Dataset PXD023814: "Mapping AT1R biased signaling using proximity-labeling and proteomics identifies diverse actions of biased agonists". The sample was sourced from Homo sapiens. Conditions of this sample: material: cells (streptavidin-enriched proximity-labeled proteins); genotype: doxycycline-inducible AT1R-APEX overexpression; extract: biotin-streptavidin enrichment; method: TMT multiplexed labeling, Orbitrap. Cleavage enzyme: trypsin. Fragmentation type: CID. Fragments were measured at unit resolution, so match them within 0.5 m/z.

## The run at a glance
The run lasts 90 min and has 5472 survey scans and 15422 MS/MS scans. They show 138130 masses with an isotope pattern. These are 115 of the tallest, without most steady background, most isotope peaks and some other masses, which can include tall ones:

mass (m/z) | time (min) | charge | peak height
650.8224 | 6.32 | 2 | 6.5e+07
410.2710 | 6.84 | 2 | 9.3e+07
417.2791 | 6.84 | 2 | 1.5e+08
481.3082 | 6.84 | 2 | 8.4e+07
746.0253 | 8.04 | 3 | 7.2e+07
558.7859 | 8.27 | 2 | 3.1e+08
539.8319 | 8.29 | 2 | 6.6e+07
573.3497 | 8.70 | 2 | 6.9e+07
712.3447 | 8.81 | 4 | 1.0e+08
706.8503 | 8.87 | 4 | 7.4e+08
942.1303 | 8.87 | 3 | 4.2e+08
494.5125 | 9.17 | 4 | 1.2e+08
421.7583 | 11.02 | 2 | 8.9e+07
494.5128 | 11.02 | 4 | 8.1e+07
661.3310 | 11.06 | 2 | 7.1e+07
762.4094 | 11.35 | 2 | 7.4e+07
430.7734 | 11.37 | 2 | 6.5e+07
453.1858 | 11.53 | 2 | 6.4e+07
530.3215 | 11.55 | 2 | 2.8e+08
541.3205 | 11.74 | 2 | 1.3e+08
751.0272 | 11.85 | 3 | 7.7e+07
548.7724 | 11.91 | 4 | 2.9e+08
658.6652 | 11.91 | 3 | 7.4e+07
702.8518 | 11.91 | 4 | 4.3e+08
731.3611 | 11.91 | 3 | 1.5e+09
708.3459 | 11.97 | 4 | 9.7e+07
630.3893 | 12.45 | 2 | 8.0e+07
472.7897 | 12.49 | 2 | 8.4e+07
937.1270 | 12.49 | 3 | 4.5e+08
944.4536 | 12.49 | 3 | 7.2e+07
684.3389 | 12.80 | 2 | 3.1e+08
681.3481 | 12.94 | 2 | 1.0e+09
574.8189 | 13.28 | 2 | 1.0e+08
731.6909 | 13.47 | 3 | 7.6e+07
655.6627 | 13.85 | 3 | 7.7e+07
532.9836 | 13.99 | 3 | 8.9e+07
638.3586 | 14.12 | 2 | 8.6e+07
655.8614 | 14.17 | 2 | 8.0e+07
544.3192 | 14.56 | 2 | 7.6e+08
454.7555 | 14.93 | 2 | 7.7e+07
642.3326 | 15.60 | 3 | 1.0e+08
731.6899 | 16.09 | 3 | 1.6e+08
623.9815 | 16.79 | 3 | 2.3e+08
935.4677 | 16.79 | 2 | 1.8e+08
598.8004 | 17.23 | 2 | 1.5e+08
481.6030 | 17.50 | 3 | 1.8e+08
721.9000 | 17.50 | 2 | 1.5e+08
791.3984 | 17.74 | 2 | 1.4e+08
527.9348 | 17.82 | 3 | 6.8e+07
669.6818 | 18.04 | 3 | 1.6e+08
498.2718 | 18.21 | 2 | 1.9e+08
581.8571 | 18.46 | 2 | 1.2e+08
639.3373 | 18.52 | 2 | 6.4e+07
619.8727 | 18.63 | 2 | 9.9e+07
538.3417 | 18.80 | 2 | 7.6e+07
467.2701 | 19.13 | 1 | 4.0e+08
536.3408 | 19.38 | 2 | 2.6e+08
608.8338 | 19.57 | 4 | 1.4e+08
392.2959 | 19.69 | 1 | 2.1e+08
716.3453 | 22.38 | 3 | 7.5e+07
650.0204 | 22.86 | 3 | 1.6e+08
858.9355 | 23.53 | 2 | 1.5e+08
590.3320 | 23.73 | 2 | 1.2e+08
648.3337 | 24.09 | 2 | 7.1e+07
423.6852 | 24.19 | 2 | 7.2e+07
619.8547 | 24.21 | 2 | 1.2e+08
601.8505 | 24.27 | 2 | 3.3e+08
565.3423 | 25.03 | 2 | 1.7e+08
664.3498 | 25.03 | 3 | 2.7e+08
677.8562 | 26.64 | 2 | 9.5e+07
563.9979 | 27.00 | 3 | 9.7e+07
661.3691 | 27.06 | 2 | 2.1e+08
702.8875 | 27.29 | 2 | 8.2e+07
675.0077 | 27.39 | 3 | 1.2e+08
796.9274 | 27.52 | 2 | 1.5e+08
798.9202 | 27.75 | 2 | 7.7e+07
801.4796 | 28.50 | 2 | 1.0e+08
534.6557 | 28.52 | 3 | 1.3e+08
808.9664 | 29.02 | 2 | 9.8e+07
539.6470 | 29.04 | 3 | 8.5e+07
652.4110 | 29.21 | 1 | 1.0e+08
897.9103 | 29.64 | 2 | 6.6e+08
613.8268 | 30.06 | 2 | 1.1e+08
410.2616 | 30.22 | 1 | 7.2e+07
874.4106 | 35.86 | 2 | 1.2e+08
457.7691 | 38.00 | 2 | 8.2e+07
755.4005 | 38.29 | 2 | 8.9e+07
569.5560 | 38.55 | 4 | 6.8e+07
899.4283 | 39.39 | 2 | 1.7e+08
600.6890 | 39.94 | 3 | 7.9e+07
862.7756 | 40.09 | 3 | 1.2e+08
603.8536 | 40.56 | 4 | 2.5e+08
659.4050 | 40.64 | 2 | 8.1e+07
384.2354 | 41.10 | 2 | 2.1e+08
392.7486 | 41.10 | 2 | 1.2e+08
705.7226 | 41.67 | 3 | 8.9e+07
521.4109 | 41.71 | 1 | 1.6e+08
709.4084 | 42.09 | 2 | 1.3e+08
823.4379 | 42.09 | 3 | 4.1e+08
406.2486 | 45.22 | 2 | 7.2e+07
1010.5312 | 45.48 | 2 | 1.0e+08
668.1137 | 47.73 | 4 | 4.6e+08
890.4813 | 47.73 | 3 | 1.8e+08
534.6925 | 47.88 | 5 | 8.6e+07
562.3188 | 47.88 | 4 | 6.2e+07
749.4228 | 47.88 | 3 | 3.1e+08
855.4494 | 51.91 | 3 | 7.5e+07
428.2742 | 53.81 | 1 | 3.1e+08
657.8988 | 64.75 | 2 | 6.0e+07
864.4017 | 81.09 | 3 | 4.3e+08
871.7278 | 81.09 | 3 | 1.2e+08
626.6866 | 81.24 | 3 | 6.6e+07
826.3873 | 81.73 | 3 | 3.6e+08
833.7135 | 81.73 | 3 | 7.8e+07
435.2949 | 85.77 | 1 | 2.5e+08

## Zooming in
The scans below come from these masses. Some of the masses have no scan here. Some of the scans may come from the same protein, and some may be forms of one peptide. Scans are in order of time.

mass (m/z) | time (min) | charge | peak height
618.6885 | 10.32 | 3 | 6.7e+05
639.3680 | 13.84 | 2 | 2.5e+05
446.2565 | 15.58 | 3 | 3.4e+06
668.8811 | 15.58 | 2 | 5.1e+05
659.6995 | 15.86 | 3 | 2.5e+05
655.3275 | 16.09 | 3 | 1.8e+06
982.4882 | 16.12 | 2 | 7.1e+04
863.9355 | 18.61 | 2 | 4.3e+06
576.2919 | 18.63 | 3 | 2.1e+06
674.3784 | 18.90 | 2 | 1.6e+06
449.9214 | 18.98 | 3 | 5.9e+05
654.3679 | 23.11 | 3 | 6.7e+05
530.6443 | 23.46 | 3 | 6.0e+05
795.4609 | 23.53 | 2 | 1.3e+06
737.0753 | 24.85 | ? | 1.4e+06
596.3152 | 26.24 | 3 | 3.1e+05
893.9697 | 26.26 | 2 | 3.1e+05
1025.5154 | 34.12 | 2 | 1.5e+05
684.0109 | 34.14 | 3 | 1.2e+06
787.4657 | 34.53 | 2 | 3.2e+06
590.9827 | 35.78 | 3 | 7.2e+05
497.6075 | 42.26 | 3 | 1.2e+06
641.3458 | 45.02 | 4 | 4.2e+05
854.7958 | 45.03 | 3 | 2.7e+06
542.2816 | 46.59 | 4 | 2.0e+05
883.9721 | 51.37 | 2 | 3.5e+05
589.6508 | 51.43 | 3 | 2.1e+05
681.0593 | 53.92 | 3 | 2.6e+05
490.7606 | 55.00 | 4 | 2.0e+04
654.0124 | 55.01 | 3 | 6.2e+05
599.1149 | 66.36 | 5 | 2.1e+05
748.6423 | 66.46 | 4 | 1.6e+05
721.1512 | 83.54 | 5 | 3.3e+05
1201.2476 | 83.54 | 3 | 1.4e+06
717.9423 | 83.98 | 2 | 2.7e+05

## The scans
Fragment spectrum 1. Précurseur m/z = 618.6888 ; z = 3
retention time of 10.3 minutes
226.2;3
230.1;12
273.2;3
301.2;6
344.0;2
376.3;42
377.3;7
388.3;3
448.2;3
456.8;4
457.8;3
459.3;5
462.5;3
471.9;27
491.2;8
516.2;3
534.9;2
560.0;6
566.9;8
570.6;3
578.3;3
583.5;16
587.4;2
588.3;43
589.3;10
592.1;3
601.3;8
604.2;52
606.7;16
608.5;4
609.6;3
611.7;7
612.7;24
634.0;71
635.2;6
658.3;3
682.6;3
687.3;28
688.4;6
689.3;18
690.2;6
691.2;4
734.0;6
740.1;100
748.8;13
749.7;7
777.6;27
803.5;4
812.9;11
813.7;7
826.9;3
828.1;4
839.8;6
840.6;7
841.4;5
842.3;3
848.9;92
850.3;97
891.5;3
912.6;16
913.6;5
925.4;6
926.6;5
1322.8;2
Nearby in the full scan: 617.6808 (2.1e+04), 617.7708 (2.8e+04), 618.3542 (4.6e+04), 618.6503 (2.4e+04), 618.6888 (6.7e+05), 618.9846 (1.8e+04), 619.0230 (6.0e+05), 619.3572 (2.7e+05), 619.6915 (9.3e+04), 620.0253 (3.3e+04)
ID: [TMT6plex]-ASAETPRPQPVDK[TMT6plex]
Confidence: secure, 99%
Protein: RING finger protein 214 (RNF214, Q8ND24)
Peak annotations: b3++ 230.1; a1 273.2; b1 301.2; y1 376.3; y1 isotope 377.3; b2 388.3; y6++ 456.8; b3 459.3; b7++ 471.9; y2 491.2; y7++ 534.9; y8++ 583.5; b4 588.3; b4 isotope 589.3; p-H2O+++ 612.7; y9++ 634.0; y4 687.3; y4 isotope 688.4; b5 689.3; b5 isotope 690.2; y11++ 734.0; b12++ 740.1; y12++ 777.6; y6 912.6; y6 isotope 913.6; b7-NH3 925.4

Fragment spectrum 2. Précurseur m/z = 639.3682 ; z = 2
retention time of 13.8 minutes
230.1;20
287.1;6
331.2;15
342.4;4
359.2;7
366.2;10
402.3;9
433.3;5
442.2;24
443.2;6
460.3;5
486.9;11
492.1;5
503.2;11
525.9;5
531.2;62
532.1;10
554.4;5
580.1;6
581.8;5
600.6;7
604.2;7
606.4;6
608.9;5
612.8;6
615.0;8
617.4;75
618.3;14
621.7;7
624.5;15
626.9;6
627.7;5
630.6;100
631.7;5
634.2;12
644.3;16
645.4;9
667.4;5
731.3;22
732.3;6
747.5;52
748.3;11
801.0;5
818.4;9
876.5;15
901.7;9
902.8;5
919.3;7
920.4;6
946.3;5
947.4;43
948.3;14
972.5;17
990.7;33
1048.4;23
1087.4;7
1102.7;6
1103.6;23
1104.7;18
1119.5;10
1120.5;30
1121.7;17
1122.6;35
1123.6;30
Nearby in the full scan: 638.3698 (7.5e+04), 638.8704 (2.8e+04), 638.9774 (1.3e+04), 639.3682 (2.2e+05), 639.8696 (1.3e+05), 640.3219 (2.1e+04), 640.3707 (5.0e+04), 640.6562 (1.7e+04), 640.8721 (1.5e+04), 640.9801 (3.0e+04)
ID: [TMT6plex]-TAEISSTALR
Confidence: secure, 99%
Protein: Inositol hexakisphosphate and diphosphoinositol-pentakisphosphate kinase 2 (PPIP5K2, O43314)
Peak annotations: b1 331.2; y3 359.2; b2 402.3; y4-H2O 442.2; y4 460.3; a3 503.2; b3 531.2; b3 isotope 532.1; p-H2O++ 630.6; y6 634.2; b4 644.3; b5 731.3; b5 isotope 732.3; y7 747.5; y7 isotope 748.3; b6 818.4; y8 876.5; b7 919.3; y9 947.4; y9 isotope 948.3; b8-H2O 972.5; b8 990.7; b9 1103.6; b9 isotope 1104.7

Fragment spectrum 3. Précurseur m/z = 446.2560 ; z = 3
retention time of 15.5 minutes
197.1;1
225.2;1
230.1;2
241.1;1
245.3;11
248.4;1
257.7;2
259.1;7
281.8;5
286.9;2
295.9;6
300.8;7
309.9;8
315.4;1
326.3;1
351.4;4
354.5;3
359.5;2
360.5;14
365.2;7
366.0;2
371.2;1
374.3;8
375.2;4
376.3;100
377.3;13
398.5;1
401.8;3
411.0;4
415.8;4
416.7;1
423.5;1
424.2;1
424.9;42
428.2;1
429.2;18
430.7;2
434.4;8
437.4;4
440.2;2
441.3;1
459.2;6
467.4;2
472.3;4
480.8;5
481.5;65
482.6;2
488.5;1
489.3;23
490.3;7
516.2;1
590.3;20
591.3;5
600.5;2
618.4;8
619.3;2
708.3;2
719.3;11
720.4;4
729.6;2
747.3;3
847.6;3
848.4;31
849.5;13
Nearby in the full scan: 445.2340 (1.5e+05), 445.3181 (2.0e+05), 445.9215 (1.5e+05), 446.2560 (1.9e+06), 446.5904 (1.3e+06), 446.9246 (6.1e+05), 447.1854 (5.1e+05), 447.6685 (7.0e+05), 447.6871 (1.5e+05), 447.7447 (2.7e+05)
ID: [TMT6plex]-EMQETLK[TMT6plex]
Confidence: probable, 95%
Protein: Golgin subfamily A member 4 (GOLGA4, Q13439)
Peak annotations: y2++ 245.3; y4++ 360.5; b4++ 374.3; y1 376.3; y1 isotope 377.3; b5++ 424.9; b6++ 481.5; y2 489.3; y3 or a3 590.3; b3 618.4; b3 isotope 619.3; y4 719.3; y4 isotope 720.4; b4 747.3; y5 847.6; b5 848.4; b5 isotope 849.5

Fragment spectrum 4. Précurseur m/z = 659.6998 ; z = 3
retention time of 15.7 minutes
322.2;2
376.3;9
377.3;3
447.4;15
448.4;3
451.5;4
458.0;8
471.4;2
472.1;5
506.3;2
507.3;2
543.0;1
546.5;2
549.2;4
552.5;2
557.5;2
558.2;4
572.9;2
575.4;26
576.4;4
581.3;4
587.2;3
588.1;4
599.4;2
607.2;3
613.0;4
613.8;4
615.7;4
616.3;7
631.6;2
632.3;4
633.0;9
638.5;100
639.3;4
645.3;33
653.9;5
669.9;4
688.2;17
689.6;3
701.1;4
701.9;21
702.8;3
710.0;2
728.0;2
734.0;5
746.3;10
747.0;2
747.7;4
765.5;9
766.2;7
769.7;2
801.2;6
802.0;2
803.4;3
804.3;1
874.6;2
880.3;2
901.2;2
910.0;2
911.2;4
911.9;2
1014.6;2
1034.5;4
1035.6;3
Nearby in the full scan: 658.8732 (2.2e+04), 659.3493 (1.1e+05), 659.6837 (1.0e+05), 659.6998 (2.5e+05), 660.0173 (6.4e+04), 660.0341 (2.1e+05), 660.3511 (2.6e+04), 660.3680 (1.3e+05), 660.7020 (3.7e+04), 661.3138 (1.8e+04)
ID: [TMT6plex]-RQEEELM[Oxidation]QLQAK[TMT6plex]
Confidence: secure, 99%
Protein: Tyrosine-protein phosphatase non-receptor type 13 (PTPN13, Q12923)
Peak annotations: y1 376.3; y1 isotope 377.3; y2 447.4; y2 isotope 448.4; y3 575.4; y3 isotope 576.4; b7++ 581.3; b8++ 645.3; y4 688.2; b9++ 701.9

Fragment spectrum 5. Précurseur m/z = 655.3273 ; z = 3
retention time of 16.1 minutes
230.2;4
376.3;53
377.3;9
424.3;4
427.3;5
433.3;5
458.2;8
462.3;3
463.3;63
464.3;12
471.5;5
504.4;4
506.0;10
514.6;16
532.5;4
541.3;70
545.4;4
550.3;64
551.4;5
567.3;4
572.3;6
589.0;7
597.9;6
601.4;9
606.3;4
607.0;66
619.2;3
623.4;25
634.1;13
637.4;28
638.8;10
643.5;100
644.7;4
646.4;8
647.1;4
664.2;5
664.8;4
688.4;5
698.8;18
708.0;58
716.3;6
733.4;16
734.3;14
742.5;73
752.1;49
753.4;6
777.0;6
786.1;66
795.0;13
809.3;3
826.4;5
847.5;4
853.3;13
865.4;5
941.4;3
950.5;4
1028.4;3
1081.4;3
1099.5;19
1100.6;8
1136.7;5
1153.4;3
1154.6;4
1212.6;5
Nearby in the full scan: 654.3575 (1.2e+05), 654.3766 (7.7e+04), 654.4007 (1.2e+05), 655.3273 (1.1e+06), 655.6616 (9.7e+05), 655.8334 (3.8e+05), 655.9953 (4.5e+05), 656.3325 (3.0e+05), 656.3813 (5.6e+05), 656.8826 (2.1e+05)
ID: [TMT6plex]-SSYMQDSAIDSSSK[TMT6plex]
Confidence: secure, 99%
Protein: Tyrosine-protein phosphatase non-receptor type 13 (PTPN13, Q12923)
Peak annotations: y1 376.3; y1 isotope 377.3; y6++ 433.3; y2 463.3; y2 isotope 464.3; b7-H2O++ 506.0; b7++ 514.6; b8-H2O++ 541.3; y3 550.3; y3 isotope 551.4; b3 567.3; b9-H2O++ 597.9; b9++ 607.0; y10++ 634.1; y4 637.4; b11-H2O++ 698.8; b11++ 708.0; b12-H2O++ 742.5; b13-H2O++ 786.1; b13++ 795.0; b5-NH3 809.3; b5 826.4; y6-H2O 847.5; y6 865.4; b6 941.4; b7 1028.4; b8 1099.5; b8 isotope 1100.6; b9 1212.6

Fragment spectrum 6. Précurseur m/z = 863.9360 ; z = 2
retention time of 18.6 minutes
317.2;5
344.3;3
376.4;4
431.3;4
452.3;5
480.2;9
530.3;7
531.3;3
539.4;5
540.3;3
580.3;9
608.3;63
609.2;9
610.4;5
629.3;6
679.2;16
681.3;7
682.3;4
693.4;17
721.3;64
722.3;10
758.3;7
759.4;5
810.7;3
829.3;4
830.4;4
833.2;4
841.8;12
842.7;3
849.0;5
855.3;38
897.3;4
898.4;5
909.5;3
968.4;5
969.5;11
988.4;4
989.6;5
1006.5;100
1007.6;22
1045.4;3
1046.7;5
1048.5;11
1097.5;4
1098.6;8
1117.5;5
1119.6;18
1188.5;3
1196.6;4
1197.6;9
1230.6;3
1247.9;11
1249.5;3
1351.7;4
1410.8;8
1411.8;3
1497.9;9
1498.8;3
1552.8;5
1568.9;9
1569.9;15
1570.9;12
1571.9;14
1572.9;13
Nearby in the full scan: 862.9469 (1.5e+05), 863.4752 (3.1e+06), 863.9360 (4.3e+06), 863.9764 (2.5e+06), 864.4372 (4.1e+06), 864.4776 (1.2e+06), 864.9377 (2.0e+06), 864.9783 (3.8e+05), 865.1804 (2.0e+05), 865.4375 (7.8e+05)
ID: [TMT6plex]-SYQIPTENSMTAR
Confidence: secure, 99%
Protein: Desmoglein-2 (DSG2, Q14126)
Peak annotations: b1 317.2; a2 452.3; b2 480.2; a3 580.3; b3 608.3; b3 isotope 609.2; y6 679.2; a4 693.4; b4 721.3; b4 isotope 722.3; p-H2O++ 855.3; y8 909.5; y9-H2O 988.4; y9 1006.5; y9 isotope 1007.6; b7 1048.5; y10 1119.6; y11-NH3 1230.6; b9 1249.5; y12 1410.8; y12 isotope 1411.8; b12 1552.8

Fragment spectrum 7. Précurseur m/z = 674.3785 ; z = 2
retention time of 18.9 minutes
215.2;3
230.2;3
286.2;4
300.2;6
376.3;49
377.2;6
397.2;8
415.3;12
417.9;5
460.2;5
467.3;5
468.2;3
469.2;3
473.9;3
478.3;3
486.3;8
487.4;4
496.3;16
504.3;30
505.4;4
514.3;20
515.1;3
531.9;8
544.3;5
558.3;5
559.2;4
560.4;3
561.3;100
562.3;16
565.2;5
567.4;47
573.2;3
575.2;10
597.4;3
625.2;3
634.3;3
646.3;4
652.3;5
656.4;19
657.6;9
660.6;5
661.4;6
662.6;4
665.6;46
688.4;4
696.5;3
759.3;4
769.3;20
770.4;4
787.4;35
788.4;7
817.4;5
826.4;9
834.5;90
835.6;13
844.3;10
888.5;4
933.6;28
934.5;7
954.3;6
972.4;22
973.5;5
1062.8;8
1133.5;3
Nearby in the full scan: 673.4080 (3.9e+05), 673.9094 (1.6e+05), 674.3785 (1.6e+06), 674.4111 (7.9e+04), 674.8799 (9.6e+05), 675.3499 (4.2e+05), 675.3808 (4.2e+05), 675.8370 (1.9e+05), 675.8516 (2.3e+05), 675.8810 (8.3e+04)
ID: TLAEVC[Carbamidomethyl]LGQK[TMT6plex]
Confidence: secure, 99%
Protein: Desmoglein-2 (DSG2, Q14126)
Peak annotations: b2 215.2; b3 286.2; y1 376.3; y1 isotope 377.2; b4-H2O 397.2; b4 415.3; y5++ 417.9; y6++ 467.3; a5 or y2-H2O 486.3; b5-H2O 496.3; y2 504.3; y2 isotope 505.4; b5 514.3; b5 isotope 515.1; y7++ 531.9; y3-NH3 544.3; y3 561.3; y3 isotope 562.3; y8++ 567.4; a6 646.3; y4-H2O 656.4; y4-H2O isotope 657.6; p-H2O++ 665.6; b7-H2O 769.3; b7-H2O isotope 770.4; b7 787.4; b7 isotope 788.4; y5-NH3 817.4; b8-H2O 826.4; y5 834.5; y5 isotope 835.6; b8 844.3; y6 933.6; y6 isotope 934.5; b9 972.4; b9 isotope 973.5; y8 1133.5

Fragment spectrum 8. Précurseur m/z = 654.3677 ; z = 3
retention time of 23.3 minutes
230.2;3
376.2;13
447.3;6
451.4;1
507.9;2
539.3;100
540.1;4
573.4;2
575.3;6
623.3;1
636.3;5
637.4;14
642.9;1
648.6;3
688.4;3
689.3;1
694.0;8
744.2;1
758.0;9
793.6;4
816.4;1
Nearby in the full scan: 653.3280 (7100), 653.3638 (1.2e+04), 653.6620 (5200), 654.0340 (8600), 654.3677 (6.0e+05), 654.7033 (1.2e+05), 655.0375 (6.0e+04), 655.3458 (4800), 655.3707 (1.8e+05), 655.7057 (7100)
Against scan 4, the neutral mass is about 16.00 Da lighter. The peaks in common include that scan's y1, y2, y3 and y4. Moved by the same mass, divided by the ion's charge: scan 4's b7++ to 573.4, b8++ to 637.4, b9++ to 694.0.
ID: [TMT6plex]-RQEEELMQLQAK[TMT6plex]
Confidence: secure, 99%
Protein: Tyrosine-protein phosphatase non-receptor type 13 (PTPN13, Q12923)
Peak annotations: y1 376.2; y2 447.3; b7++ 573.4; y3 575.3; b8++ 637.4; p-H2O+++ 648.6; y4 688.4; y4 isotope 689.3; b9++ 694.0; b10++ 758.0; b11++ 793.6; y5 816.4

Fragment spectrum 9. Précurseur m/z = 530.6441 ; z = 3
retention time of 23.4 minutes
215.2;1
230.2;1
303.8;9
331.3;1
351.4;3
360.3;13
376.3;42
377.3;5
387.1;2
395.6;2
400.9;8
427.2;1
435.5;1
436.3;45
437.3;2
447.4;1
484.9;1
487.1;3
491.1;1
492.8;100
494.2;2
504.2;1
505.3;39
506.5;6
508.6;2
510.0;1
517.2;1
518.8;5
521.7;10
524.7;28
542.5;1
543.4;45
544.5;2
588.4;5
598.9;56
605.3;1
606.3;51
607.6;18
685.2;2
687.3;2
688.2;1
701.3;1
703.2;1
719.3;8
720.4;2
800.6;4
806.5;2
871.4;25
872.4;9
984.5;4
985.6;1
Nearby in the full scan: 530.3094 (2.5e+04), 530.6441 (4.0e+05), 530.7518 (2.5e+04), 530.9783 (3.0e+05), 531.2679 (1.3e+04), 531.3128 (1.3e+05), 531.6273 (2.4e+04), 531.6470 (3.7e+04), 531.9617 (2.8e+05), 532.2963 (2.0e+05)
ID: [TMT6plex]-TPSGDLAITEK[TMT6plex]
Confidence: secure, 99%
Protein: Tyrosine-protein kinase ABL2 (ABL2, P42684)
Peak annotations: y3++ 303.8; y4++ 360.3; y1 376.3; y1 isotope 377.3; y5++ 395.6; b6++ 400.9; b7++ 436.3; b8++ 492.8; y2 505.3; y2 isotope 506.5; p-H2O+++ 524.7; b9++ 543.4; y3-H2O 588.4; b10-H2O++ 598.9; y3 606.3; b10++ 607.6; b5 687.3; b5 isotope 688.2; y4 719.3; y4 isotope 720.4; b6 800.6; b7 871.4; b7 isotope 872.4; b8 984.5; b8 isotope 985.6

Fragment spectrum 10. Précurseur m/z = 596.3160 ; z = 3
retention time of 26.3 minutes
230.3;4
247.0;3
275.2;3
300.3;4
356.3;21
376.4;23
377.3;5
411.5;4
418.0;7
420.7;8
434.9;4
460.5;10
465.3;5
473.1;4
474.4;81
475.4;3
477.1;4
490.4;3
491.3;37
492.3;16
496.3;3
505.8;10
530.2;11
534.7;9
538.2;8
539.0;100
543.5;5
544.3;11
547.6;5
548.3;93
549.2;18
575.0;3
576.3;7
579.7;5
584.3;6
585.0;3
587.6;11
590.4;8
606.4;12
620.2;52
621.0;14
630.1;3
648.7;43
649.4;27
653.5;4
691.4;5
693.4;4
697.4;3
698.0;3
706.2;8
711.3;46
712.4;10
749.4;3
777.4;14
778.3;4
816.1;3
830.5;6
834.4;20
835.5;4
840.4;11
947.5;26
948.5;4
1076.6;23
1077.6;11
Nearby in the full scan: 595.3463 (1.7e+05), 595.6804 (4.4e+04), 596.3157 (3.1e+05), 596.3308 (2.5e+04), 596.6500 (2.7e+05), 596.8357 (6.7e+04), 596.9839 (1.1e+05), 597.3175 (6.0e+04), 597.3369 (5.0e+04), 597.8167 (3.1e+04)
ID: [TMT6plex]-AM[Oxidation]DTLGIEYGDK[TMT6plex]
Confidence: secure, 99%
Protein: Guanine nucleotide-binding protein G(o) subunit alpha (GNAO1, P09471)
Peak annotations: y4++ 356.3; y1 376.4; y1 isotope 377.3; y5++ 420.7; b7++ 474.4; y2 491.3; y2 isotope 492.3; y7++ 505.8; b8++ 539.0; y3 548.3; y3 isotope 549.2; p-H2O+++ 590.4; b9++ 620.2; b10++ 648.7; y4-H2O 693.4; b11++ 706.2; y4 711.3; y4 isotope 712.4; b5 777.4; b5 isotope 778.3; b6 834.4; b6 isotope 835.5; y5 840.4; b7 947.5; b7 isotope 948.5; b8 1076.6; b8 isotope 1077.6

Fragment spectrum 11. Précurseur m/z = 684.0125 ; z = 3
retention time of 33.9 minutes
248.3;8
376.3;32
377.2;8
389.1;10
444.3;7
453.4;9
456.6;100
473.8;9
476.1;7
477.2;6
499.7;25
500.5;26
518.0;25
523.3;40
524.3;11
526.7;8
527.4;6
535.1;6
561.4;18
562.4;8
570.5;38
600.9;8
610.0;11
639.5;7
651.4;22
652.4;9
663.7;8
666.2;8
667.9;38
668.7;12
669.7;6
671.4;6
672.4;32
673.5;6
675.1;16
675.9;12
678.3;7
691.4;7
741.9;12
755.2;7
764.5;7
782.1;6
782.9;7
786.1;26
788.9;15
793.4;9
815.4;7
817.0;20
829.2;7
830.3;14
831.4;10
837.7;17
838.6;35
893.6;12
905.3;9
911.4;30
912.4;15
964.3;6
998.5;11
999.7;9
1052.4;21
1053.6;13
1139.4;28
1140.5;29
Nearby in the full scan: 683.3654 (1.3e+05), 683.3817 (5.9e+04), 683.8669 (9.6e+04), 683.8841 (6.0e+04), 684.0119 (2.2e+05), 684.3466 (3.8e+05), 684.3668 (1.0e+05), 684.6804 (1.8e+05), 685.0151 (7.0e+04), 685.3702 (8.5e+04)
ID: [TMT6plex]-EDSENTFSPYQFK[TMT6plex]
Confidence: secure, 99%
Protein: Tyrosine-protein phosphatase non-receptor type 13 (PTPN13, Q12923)
Peak annotations: y1 376.3; y1 isotope 377.2; b6-H2O++ 444.3; b6++ 453.4; y5++ 456.6; y6++ 499.7; y2 523.3; y2 isotope 524.3; b7++ 526.7; b8-H2O++ or b3 561.4; b8++ 570.5; y3 651.4; y3 isotope 652.4; b10-H2O++ 691.4; b11-H2O++ 755.2; b11++ 764.5; y11++ 788.9; b6 905.3; y5 911.4; y5 isotope 912.4; y6 998.5; y6 isotope 999.7; b7 1052.4; b7 isotope 1053.6; b8 1139.4

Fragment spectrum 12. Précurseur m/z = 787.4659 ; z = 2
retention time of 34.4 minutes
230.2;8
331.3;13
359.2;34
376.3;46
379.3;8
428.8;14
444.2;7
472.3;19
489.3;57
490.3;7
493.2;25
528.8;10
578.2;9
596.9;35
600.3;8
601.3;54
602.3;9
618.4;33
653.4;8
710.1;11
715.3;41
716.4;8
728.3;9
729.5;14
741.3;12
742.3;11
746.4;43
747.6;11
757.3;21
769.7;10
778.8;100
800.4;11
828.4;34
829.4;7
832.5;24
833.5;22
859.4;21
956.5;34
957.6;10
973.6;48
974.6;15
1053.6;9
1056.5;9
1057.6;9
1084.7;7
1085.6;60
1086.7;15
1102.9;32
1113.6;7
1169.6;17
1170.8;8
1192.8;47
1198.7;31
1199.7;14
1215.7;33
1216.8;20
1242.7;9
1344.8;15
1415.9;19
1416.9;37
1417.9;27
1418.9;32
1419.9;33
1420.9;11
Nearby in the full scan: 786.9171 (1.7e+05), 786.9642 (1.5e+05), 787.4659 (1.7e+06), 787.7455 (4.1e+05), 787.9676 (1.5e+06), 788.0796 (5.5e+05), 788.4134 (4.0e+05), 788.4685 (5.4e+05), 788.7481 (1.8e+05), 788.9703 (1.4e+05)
ID: [TMT6plex]-ELENLQELK[TMT6plex]
Confidence: secure, 99%
Protein: Tyrosine-protein phosphatase non-receptor type 13 (PTPN13, Q12923)
Peak annotations: a1 331.3; b1 359.2; y1 376.3; a2 444.2; b2 472.3; y2 489.3; y2 isotope 490.3; b3 601.3; b3 isotope 602.3; y3 618.4; b4 715.3; b4 isotope 716.4; y4-NH3 729.5; y4 746.4; p-H2O++ 778.8; b5 828.4; b5 isotope 829.4; y5 859.4; b6 956.5; b6 isotope 957.6; y6 973.6; y6 isotope 974.6; a7 1057.6; y7-H2O 1084.7; b7 1085.6; b7 isotope 1086.7; b8 1198.7; b8 isotope 1199.7; y8 1215.7; y8 isotope 1216.8

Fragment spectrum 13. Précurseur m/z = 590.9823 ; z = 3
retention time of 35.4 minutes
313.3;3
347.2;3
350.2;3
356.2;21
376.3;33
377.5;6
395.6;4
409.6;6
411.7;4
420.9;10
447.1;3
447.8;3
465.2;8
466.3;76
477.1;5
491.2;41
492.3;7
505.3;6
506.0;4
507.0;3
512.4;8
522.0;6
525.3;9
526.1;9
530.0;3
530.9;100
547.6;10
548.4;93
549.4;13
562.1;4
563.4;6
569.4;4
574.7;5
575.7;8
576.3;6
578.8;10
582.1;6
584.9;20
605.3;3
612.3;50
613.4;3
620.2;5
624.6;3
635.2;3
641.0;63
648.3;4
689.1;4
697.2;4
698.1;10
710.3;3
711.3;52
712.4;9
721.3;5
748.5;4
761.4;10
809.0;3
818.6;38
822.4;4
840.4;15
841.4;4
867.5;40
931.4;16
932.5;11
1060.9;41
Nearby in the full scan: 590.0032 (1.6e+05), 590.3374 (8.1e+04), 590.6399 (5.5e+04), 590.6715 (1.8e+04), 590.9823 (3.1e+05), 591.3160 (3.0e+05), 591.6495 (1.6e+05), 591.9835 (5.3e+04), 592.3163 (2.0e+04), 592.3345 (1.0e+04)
Relative to scan 10, the neutral mass is about 16.00 Da lighter. The peaks in common include scan 10's y1, y2, y3, y4, y4++, y5, y5++ and y7++. Shifted by that mass, divided by the ion's charge: that scan's b5 to 761.4, b6 to 818.6, b7 to 931.4, b7++ to 466.3, b8++ to 530.9.
ID: [TMT6plex]-AMDTLGIEYGDK[TMT6plex]
Confidence: secure, 99%
Protein: Guanine nucleotide-binding protein G(o) subunit alpha (GNAO1, P09471)
Peak annotations: y4++ 356.2; y1 376.3; y1 isotope 377.5; y5++ 420.9; b7++ 466.3; y2 491.2; y2 isotope 492.3; y7++ 506.0; b8++ 530.9; y3 548.4; y3 isotope 549.4; b9++ 612.3; b10++ 641.0; b4 648.3; y4 711.3; y4 isotope 712.4; b5 761.4; b6 818.6; y5-H2O 822.4; y5 840.4; y5 isotope 841.4; b7 931.4; b7 isotope 932.5

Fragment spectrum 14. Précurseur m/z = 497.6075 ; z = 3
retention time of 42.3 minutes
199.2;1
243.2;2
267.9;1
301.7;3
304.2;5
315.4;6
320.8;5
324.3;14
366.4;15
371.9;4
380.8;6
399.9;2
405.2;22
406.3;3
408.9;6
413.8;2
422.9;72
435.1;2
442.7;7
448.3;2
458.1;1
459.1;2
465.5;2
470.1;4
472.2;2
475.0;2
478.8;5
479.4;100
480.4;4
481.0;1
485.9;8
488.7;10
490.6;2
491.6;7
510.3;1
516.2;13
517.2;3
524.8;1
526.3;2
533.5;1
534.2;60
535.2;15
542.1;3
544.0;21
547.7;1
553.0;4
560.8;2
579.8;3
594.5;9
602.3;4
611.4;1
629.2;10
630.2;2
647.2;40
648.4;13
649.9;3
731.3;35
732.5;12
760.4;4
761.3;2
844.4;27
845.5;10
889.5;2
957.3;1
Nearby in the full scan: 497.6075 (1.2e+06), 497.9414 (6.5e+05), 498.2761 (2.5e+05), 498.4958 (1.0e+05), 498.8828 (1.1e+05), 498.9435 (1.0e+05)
ID: [TMT6plex]-VIC[Carbamidomethyl]ELLETER
Confidence: secure, 99%
Protein: Rho guanine nucleotide exchange factor TIAM1 (TIAM1, Q13009)
Peak annotations: y2 304.2; y5++ 324.3; b4++ 366.4; y6++ 380.8; y3 405.2; y3 isotope 406.3; b5++ 422.9; b6++ 479.4; y4-H2O or y8-H2O++ 516.2; y4 534.2; y4 isotope 535.2; b7++ 544.0; b8++ 594.5; b3 602.3; y5-H2O 629.2; y5-H2O isotope 630.2; y5 647.2; y5 isotope 648.4; b9-H2O++ 649.9; b4 731.3; b4 isotope 732.5; y6 760.4; y6 isotope 761.3; b5 844.4; b5 isotope 845.5

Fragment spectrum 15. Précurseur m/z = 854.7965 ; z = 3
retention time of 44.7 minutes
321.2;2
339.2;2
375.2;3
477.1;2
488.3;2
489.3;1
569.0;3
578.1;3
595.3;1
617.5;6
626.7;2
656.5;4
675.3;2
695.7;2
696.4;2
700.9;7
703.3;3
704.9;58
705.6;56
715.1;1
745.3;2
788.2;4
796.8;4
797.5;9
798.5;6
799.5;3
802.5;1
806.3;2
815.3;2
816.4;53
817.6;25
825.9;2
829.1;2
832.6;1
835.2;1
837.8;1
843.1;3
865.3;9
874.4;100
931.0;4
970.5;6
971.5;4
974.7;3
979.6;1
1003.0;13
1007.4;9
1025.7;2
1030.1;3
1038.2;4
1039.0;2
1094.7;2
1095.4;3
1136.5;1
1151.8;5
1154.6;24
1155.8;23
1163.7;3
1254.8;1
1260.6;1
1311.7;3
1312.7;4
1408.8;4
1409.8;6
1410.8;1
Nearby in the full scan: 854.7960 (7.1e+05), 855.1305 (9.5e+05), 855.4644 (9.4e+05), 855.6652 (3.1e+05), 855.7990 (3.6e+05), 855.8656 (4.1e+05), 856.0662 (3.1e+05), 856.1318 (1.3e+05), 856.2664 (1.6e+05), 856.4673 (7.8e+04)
ID: [TMT6plex]-GESLSLPGPSPPPDGTEQVIISR
Confidence: secure, 99%
Protein: Protein Niban 1 (NIBAN1, Q9BZQ8)
Peak annotations: y3 375.2; y4 488.3; b11-H2O++ 617.5; y12++ 656.5; b5 703.3; y13++ 704.9; b6 816.4; b6 isotope 817.6; y17-H2O++ or y17-NH3++ 865.3; y17++ 874.4; b8 970.5; b8 isotope 971.5; b19++ 1038.2; b10 1154.6; y12 1311.7; y13 1408.8

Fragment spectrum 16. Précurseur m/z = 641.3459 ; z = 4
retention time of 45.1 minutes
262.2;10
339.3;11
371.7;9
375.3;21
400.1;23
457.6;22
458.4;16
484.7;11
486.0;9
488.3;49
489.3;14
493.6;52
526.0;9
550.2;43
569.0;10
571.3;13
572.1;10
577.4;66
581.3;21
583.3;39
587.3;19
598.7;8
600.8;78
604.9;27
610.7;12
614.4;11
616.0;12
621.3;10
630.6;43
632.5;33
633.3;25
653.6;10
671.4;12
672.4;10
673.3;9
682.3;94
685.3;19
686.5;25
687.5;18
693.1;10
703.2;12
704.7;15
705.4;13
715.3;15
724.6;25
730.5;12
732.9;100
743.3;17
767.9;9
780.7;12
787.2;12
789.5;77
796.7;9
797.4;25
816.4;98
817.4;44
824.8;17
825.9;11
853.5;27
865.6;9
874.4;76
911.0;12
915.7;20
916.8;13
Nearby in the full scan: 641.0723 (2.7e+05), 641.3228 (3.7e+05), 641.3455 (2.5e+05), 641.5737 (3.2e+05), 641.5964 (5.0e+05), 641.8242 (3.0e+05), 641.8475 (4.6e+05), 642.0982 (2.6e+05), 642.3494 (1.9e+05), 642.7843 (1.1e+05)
Same neutral mass as scan 15, in a different charge state and at about the same time. Shared peaks include scan 15's b6, y3, y4 and y17++.
ID: [TMT6plex]-GESLSLPGPSPPPDGTEQVIISR
Confidence: secure, 99%
Protein: Protein Niban 1 (NIBAN1, Q9BZQ8)
Peak annotations: y2 262.2; y3 375.3; y4 488.3; y4 isotope 489.3; y5 587.3; y6 715.3; b6 816.4; b6 isotope 817.4; y17++ 874.4

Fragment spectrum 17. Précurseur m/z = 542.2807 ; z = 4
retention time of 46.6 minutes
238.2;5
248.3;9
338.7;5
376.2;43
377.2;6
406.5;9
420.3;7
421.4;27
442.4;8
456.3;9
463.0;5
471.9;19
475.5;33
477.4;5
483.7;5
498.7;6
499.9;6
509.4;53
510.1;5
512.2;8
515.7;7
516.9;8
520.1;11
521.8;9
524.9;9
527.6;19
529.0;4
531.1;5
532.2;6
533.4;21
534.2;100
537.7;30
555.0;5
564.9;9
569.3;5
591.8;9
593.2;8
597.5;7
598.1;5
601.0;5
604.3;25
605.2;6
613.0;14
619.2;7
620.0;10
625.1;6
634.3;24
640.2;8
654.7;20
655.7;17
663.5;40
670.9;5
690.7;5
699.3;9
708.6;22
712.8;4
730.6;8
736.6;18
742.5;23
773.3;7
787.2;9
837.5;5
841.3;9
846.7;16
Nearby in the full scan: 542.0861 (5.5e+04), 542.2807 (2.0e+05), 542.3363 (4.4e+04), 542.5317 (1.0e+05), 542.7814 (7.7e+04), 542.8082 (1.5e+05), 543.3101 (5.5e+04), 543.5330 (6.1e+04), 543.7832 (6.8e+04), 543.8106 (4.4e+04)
ID: [TMT6plex]-DYSFVTEENTFEVK[TMT6plex]
Confidence: secure, 99%
Protein: Tyrosine-protein phosphatase non-receptor type 13 (PTPN13, Q12923)
Peak annotations: y1 376.2; y1 isotope 377.2; y2 475.5; b8-H2O++ 591.8; y3 604.3; y3 isotope 605.2; y8++ 613.0; y9++ 663.5; b10-H2O++ 699.3; b10++ 708.6; y10++ 712.8; b4 742.5; b5 841.3; b12++ 846.7

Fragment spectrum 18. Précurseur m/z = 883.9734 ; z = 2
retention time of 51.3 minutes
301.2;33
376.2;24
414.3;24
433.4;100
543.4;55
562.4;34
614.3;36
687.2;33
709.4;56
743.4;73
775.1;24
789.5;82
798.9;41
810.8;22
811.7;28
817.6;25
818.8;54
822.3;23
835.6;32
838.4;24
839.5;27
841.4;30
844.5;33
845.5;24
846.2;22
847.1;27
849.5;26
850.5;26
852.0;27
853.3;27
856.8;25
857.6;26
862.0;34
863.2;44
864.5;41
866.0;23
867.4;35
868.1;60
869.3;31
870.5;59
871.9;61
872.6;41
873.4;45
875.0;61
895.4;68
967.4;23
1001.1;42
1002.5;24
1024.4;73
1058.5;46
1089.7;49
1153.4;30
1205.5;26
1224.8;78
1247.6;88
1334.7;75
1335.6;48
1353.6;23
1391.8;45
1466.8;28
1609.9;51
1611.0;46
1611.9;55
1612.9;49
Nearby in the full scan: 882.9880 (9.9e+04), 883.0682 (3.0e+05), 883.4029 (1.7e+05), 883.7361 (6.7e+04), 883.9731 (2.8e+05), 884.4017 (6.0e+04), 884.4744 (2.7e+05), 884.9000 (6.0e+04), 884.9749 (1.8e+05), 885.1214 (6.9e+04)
ID: [TMT6plex]-ALEAEEWFEGK[TMT6plex]
Confidence: secure, 99%
Protein: Coronin-1C (CORO1C, Q9ULV4)
Peak annotations: b1 301.2; y1 376.2; b2 414.3; y2 433.4; b3 543.4; y3 562.4; b4 614.3; y4 709.4; b5 743.4; b6 872.6; p-H2O++ 875.0; y5 895.4; y6 1024.4; b7 1058.5; y7 1153.4; b8 1205.5; y8 1224.8; b9 1334.7; b9 isotope 1335.6; y9 1353.6; b10 1391.8; y10 1466.8

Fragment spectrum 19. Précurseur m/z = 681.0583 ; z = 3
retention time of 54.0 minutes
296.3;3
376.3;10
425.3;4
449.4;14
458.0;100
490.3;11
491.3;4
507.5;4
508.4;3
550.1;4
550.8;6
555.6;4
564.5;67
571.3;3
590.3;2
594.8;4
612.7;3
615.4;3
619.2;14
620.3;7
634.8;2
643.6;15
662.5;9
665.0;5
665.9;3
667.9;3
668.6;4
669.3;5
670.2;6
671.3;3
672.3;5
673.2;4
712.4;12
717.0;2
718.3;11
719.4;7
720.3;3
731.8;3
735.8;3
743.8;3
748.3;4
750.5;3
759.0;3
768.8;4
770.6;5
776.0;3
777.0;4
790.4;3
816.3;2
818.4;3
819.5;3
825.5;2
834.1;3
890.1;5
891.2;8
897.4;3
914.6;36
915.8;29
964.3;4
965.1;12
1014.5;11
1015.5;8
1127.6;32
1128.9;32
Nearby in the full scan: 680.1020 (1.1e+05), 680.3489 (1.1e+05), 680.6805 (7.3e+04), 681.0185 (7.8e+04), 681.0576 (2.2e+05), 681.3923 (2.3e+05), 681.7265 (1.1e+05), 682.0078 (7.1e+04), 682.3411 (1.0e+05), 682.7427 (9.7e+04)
ID: [TMT6plex]-ILDVN[Deamidated]DNIPVVENK[TMT6plex]
Confidence: uncertain, 50%
Not ruled out: [TMT6plex]-ILDVNDN[Deamidated]IPVVENK[TMT6plex] (uncertain, 45%)
Protein: Desmoglein-2 (DSG2, Q14126)
Peak annotations (best match): y1 376.3; y6++ 458.0; y2 490.3; y2 isotope 491.3; b8++ 564.5; y3 619.2; y3 isotope 620.3; b10++ 662.5; b11++ 712.4; y4 718.3; y6 914.6; b7 1014.5; b7 isotope 1015.5; b8 1127.6

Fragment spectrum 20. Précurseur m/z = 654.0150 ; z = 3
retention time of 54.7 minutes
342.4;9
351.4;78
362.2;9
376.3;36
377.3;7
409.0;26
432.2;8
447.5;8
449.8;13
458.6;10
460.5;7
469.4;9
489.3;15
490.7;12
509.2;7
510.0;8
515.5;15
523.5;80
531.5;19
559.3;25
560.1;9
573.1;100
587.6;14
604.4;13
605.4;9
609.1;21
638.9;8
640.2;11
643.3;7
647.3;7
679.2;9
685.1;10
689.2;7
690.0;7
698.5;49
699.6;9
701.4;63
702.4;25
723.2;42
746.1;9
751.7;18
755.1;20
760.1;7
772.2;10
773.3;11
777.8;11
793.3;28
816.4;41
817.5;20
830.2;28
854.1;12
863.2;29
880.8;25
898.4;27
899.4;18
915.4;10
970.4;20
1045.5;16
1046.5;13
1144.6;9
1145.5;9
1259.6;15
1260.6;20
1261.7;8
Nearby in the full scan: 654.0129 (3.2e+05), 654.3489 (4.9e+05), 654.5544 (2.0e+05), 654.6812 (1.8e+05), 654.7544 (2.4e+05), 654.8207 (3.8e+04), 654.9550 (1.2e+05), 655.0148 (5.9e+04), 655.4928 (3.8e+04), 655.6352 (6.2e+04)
ID: [TMT6plex]-DNEYFFVDPDLK[TMT6plex]
Confidence: probable, 90%
Protein: Tyrosine-protein phosphatase non-receptor type 13 (PTPN13, Q12923)
Peak annotations: y4++ 351.4; y1 376.3; y1 isotope 377.3; y6++ 458.6; y2 489.3; b6++ 523.5; b7++ 573.1; y3 604.4; y4 701.4; y4 isotope 702.4; y5 816.4; y5 isotope 817.5; b5 898.4; b5 isotope 899.4; b6 1045.5; b6 isotope 1046.5; b7 1144.6; b8 1259.6

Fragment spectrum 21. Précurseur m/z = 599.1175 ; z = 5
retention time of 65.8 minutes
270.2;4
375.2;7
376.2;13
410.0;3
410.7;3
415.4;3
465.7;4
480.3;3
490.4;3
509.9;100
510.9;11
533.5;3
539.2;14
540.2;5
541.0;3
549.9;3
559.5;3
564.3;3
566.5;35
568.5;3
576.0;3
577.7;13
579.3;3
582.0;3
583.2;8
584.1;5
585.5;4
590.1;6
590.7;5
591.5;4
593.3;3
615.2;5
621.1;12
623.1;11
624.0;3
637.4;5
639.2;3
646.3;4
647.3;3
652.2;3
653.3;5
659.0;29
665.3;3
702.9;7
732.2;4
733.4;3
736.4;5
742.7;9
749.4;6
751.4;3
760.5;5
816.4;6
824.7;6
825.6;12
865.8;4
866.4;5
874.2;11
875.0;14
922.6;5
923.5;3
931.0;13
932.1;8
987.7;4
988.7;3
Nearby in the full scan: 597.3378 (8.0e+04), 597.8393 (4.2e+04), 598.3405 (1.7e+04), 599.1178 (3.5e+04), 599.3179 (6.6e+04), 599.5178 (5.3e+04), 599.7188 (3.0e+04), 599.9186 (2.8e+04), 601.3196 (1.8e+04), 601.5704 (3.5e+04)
ID: [TMT6plex]-MENQSENNDIDEVIIPTAPLYK[TMT6plex]
Confidence: probable, 90%
Protein: Tumor susceptibility gene 101 protein (TSG101, Q99816)
Peak annotations: y1 376.2; y7++ 509.9; y2 539.2; y2 isotope 540.2; y8++ 566.5; y9++ 623.1; b4 732.2; y4 749.4; b13++ 874.2; b14++ 931.0

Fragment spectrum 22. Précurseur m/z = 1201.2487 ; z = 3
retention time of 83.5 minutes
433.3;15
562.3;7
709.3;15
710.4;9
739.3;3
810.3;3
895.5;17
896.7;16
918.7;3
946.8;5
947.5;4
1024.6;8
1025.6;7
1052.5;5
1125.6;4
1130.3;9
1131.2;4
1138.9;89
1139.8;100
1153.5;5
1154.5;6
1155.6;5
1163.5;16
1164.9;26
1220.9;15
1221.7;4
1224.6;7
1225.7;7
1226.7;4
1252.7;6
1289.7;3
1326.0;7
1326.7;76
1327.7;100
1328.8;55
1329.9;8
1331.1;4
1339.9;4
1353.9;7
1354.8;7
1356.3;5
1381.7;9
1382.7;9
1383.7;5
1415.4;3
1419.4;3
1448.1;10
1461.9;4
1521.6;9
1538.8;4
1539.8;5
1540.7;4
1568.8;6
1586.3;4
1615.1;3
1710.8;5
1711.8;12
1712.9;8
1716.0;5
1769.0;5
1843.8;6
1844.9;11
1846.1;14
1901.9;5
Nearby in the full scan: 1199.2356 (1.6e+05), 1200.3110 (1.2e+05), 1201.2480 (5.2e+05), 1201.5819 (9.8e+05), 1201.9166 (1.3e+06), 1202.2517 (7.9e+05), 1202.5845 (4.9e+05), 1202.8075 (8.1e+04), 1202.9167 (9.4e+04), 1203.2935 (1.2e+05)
Relative to scan 18, this peptide measures about 1834.79 Da heavier. Shared peaks include that scan's y2, y3, y4, y5, y6, y7 and y8.
ID: [TMT6plex]-SDLFQDDLYPDTAGPEAALEAEEWFEGK[TMT6plex]
Confidence: probable, 90%
Protein: Coronin-1C (CORO1C, Q9ULV4)
Peak annotations: y2 433.3; y3 562.3; y4 709.3; y4 isotope 710.4; y5 895.5; y15++ 946.8; y6 1024.6; y19++ 1138.9; y7 1153.5; b8 1163.5; y8 1224.6; b22++ 1289.7; b9 1326.7; b11-NH3 1521.6; b11 1538.8; b13 1710.8

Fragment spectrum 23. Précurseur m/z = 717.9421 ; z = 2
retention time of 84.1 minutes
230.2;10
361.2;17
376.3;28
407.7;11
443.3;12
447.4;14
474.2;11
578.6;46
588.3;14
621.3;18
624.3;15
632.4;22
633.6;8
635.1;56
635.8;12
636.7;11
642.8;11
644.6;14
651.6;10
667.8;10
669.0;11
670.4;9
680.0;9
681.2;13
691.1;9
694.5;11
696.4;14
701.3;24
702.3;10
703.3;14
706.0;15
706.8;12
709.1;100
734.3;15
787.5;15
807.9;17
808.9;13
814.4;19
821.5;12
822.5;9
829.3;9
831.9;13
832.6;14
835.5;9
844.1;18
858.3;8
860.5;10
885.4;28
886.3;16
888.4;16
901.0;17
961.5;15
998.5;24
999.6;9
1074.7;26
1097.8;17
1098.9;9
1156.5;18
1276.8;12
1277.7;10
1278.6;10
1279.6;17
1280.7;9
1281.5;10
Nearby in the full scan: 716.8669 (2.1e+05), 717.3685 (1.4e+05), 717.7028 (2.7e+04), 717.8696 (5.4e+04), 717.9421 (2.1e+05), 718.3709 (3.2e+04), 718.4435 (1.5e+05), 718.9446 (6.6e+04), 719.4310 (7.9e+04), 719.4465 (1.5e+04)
ID: [TMT6plex]-MLNILALVYR
Confidence: secure, 99%
Protein: Kinesin light chain 1 (KLC1, Q07866) (or a close relative)
Peak annotations: b1 361.2; b2 474.2; b3 588.3; y5 621.3; b4 701.3; b4 isotope 702.3; p-H2O++ 709.1; y6 734.3; b5 814.4; b6 885.4; b6 isotope 886.3; y8 961.5; b7 998.5; b7 isotope 999.6; y9 1074.7; b8 1097.8; b8 isotope 1098.9

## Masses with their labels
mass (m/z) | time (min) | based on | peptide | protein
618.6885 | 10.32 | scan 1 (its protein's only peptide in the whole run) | [TMT6plex]-ASAETPRPQPVDK[TMT6plex] | RNF214 (rests on one peptide)
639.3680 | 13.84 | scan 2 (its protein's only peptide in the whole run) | [TMT6plex]-TAEISSTALR | PPIP5K2 (rests on one peptide)
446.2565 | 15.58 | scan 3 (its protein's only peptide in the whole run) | [TMT6plex]-EMQETLK[TMT6plex] | GOLGA4 (rests on one peptide)
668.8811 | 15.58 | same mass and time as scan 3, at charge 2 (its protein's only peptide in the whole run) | [TMT6plex]-EMQETLK[TMT6plex] | GOLGA4 (rests on one peptide)
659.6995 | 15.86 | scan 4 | [TMT6plex]-RQEEELM[Oxidation]QLQAK[TMT6plex] | PTPN13
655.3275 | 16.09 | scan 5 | [TMT6plex]-SSYMQDSAIDSSSK[TMT6plex] | PTPN13
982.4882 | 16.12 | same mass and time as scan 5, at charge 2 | [TMT6plex]-SSYMQDSAIDSSSK[TMT6plex] | PTPN13
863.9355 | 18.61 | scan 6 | [TMT6plex]-SYQIPTENSMTAR | DSG2
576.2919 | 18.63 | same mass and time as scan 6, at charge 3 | [TMT6plex]-SYQIPTENSMTAR | DSG2
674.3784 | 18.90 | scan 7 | TLAEVC[Carbamidomethyl]LGQK[TMT6plex] | DSG2
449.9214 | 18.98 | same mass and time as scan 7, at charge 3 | TLAEVC[Carbamidomethyl]LGQK[TMT6plex] | DSG2
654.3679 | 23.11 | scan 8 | [TMT6plex]-RQEEELMQLQAK[TMT6plex] | PTPN13
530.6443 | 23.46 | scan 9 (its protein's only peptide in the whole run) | [TMT6plex]-TPSGDLAITEK[TMT6plex] | ABL2 (rests on one peptide)
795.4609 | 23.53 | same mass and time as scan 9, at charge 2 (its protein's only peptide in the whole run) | [TMT6plex]-TPSGDLAITEK[TMT6plex] | ABL2 (rests on one peptide)
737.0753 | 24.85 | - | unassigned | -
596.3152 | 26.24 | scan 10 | [TMT6plex]-AM[Oxidation]DTLGIEYGDK[TMT6plex] | GNAO1
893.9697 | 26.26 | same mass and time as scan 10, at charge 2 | [TMT6plex]-AM[Oxidation]DTLGIEYGDK[TMT6plex] | GNAO1
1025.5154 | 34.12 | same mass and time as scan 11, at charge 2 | [TMT6plex]-EDSENTFSPYQFK[TMT6plex] | PTPN13
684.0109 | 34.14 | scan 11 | [TMT6plex]-EDSENTFSPYQFK[TMT6plex] | PTPN13
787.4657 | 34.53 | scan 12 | [TMT6plex]-ELENLQELK[TMT6plex] | PTPN13
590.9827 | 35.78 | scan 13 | [TMT6plex]-AMDTLGIEYGDK[TMT6plex] | GNAO1
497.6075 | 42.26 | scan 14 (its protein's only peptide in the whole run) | [TMT6plex]-VIC[Carbamidomethyl]ELLETER | TIAM1 (rests on one peptide)
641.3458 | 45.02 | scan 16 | [TMT6plex]-GESLSLPGPSPPPDGTEQVIISR | NIBAN1
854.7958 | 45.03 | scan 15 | [TMT6plex]-GESLSLPGPSPPPDGTEQVIISR | NIBAN1
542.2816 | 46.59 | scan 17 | [TMT6plex]-DYSFVTEENTFEVK[TMT6plex] | PTPN13
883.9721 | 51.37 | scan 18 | [TMT6plex]-ALEAEEWFEGK[TMT6plex] | CORO1C
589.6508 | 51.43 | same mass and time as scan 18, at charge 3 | [TMT6plex]-ALEAEEWFEGK[TMT6plex] | CORO1C
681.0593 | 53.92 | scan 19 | [TMT6plex]-ILDVN[Deamidated]DNIPVVENK[TMT6plex] (site uncertain) | DSG2
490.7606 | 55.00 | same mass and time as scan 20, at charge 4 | [TMT6plex]-DNEYFFVDPDLK[TMT6plex] | PTPN13
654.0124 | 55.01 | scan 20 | [TMT6plex]-DNEYFFVDPDLK[TMT6plex] | PTPN13
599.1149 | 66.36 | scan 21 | [TMT6plex]-MENQSENNDIDEVIIPTAPLYK[TMT6plex] | TSG101
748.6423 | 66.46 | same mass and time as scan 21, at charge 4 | [TMT6plex]-MENQSENNDIDEVIIPTAPLYK[TMT6plex] | TSG101
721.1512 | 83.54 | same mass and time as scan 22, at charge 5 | [TMT6plex]-SDLFQDDLYPDTAGPEAALEAEEWFEGK[TMT6plex] | CORO1C
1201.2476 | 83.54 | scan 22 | [TMT6plex]-SDLFQDDLYPDTAGPEAALEAEEWFEGK[TMT6plex] | CORO1C
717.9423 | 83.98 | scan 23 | [TMT6plex]-MLNILALVYR | KLC1 (or a close relative)

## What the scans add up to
- Scans 4, 5, 8, 11, 12, 17 and 20: 6 peptides of Tyrosine-protein phosphatase non-receptor type 13 (PTPN13, Q12923). These scans cover residues 266-278, 482-493, 620-631, 1203-1216, 1490-1503 and 2216-2224 of its 2485 residues.
- Scans 6, 7 and 19: 3 peptides of Desmoglein-2 (DSG2, Q14126). These scans cover residues 262-275, 835-844 and 1060-1072 of its 1118 residues.
- Scans 18 and 22: 2 peptides of Coronin-1C (CORO1C, Q9ULV4). These scans cover residues 354-381 of its 474 residues.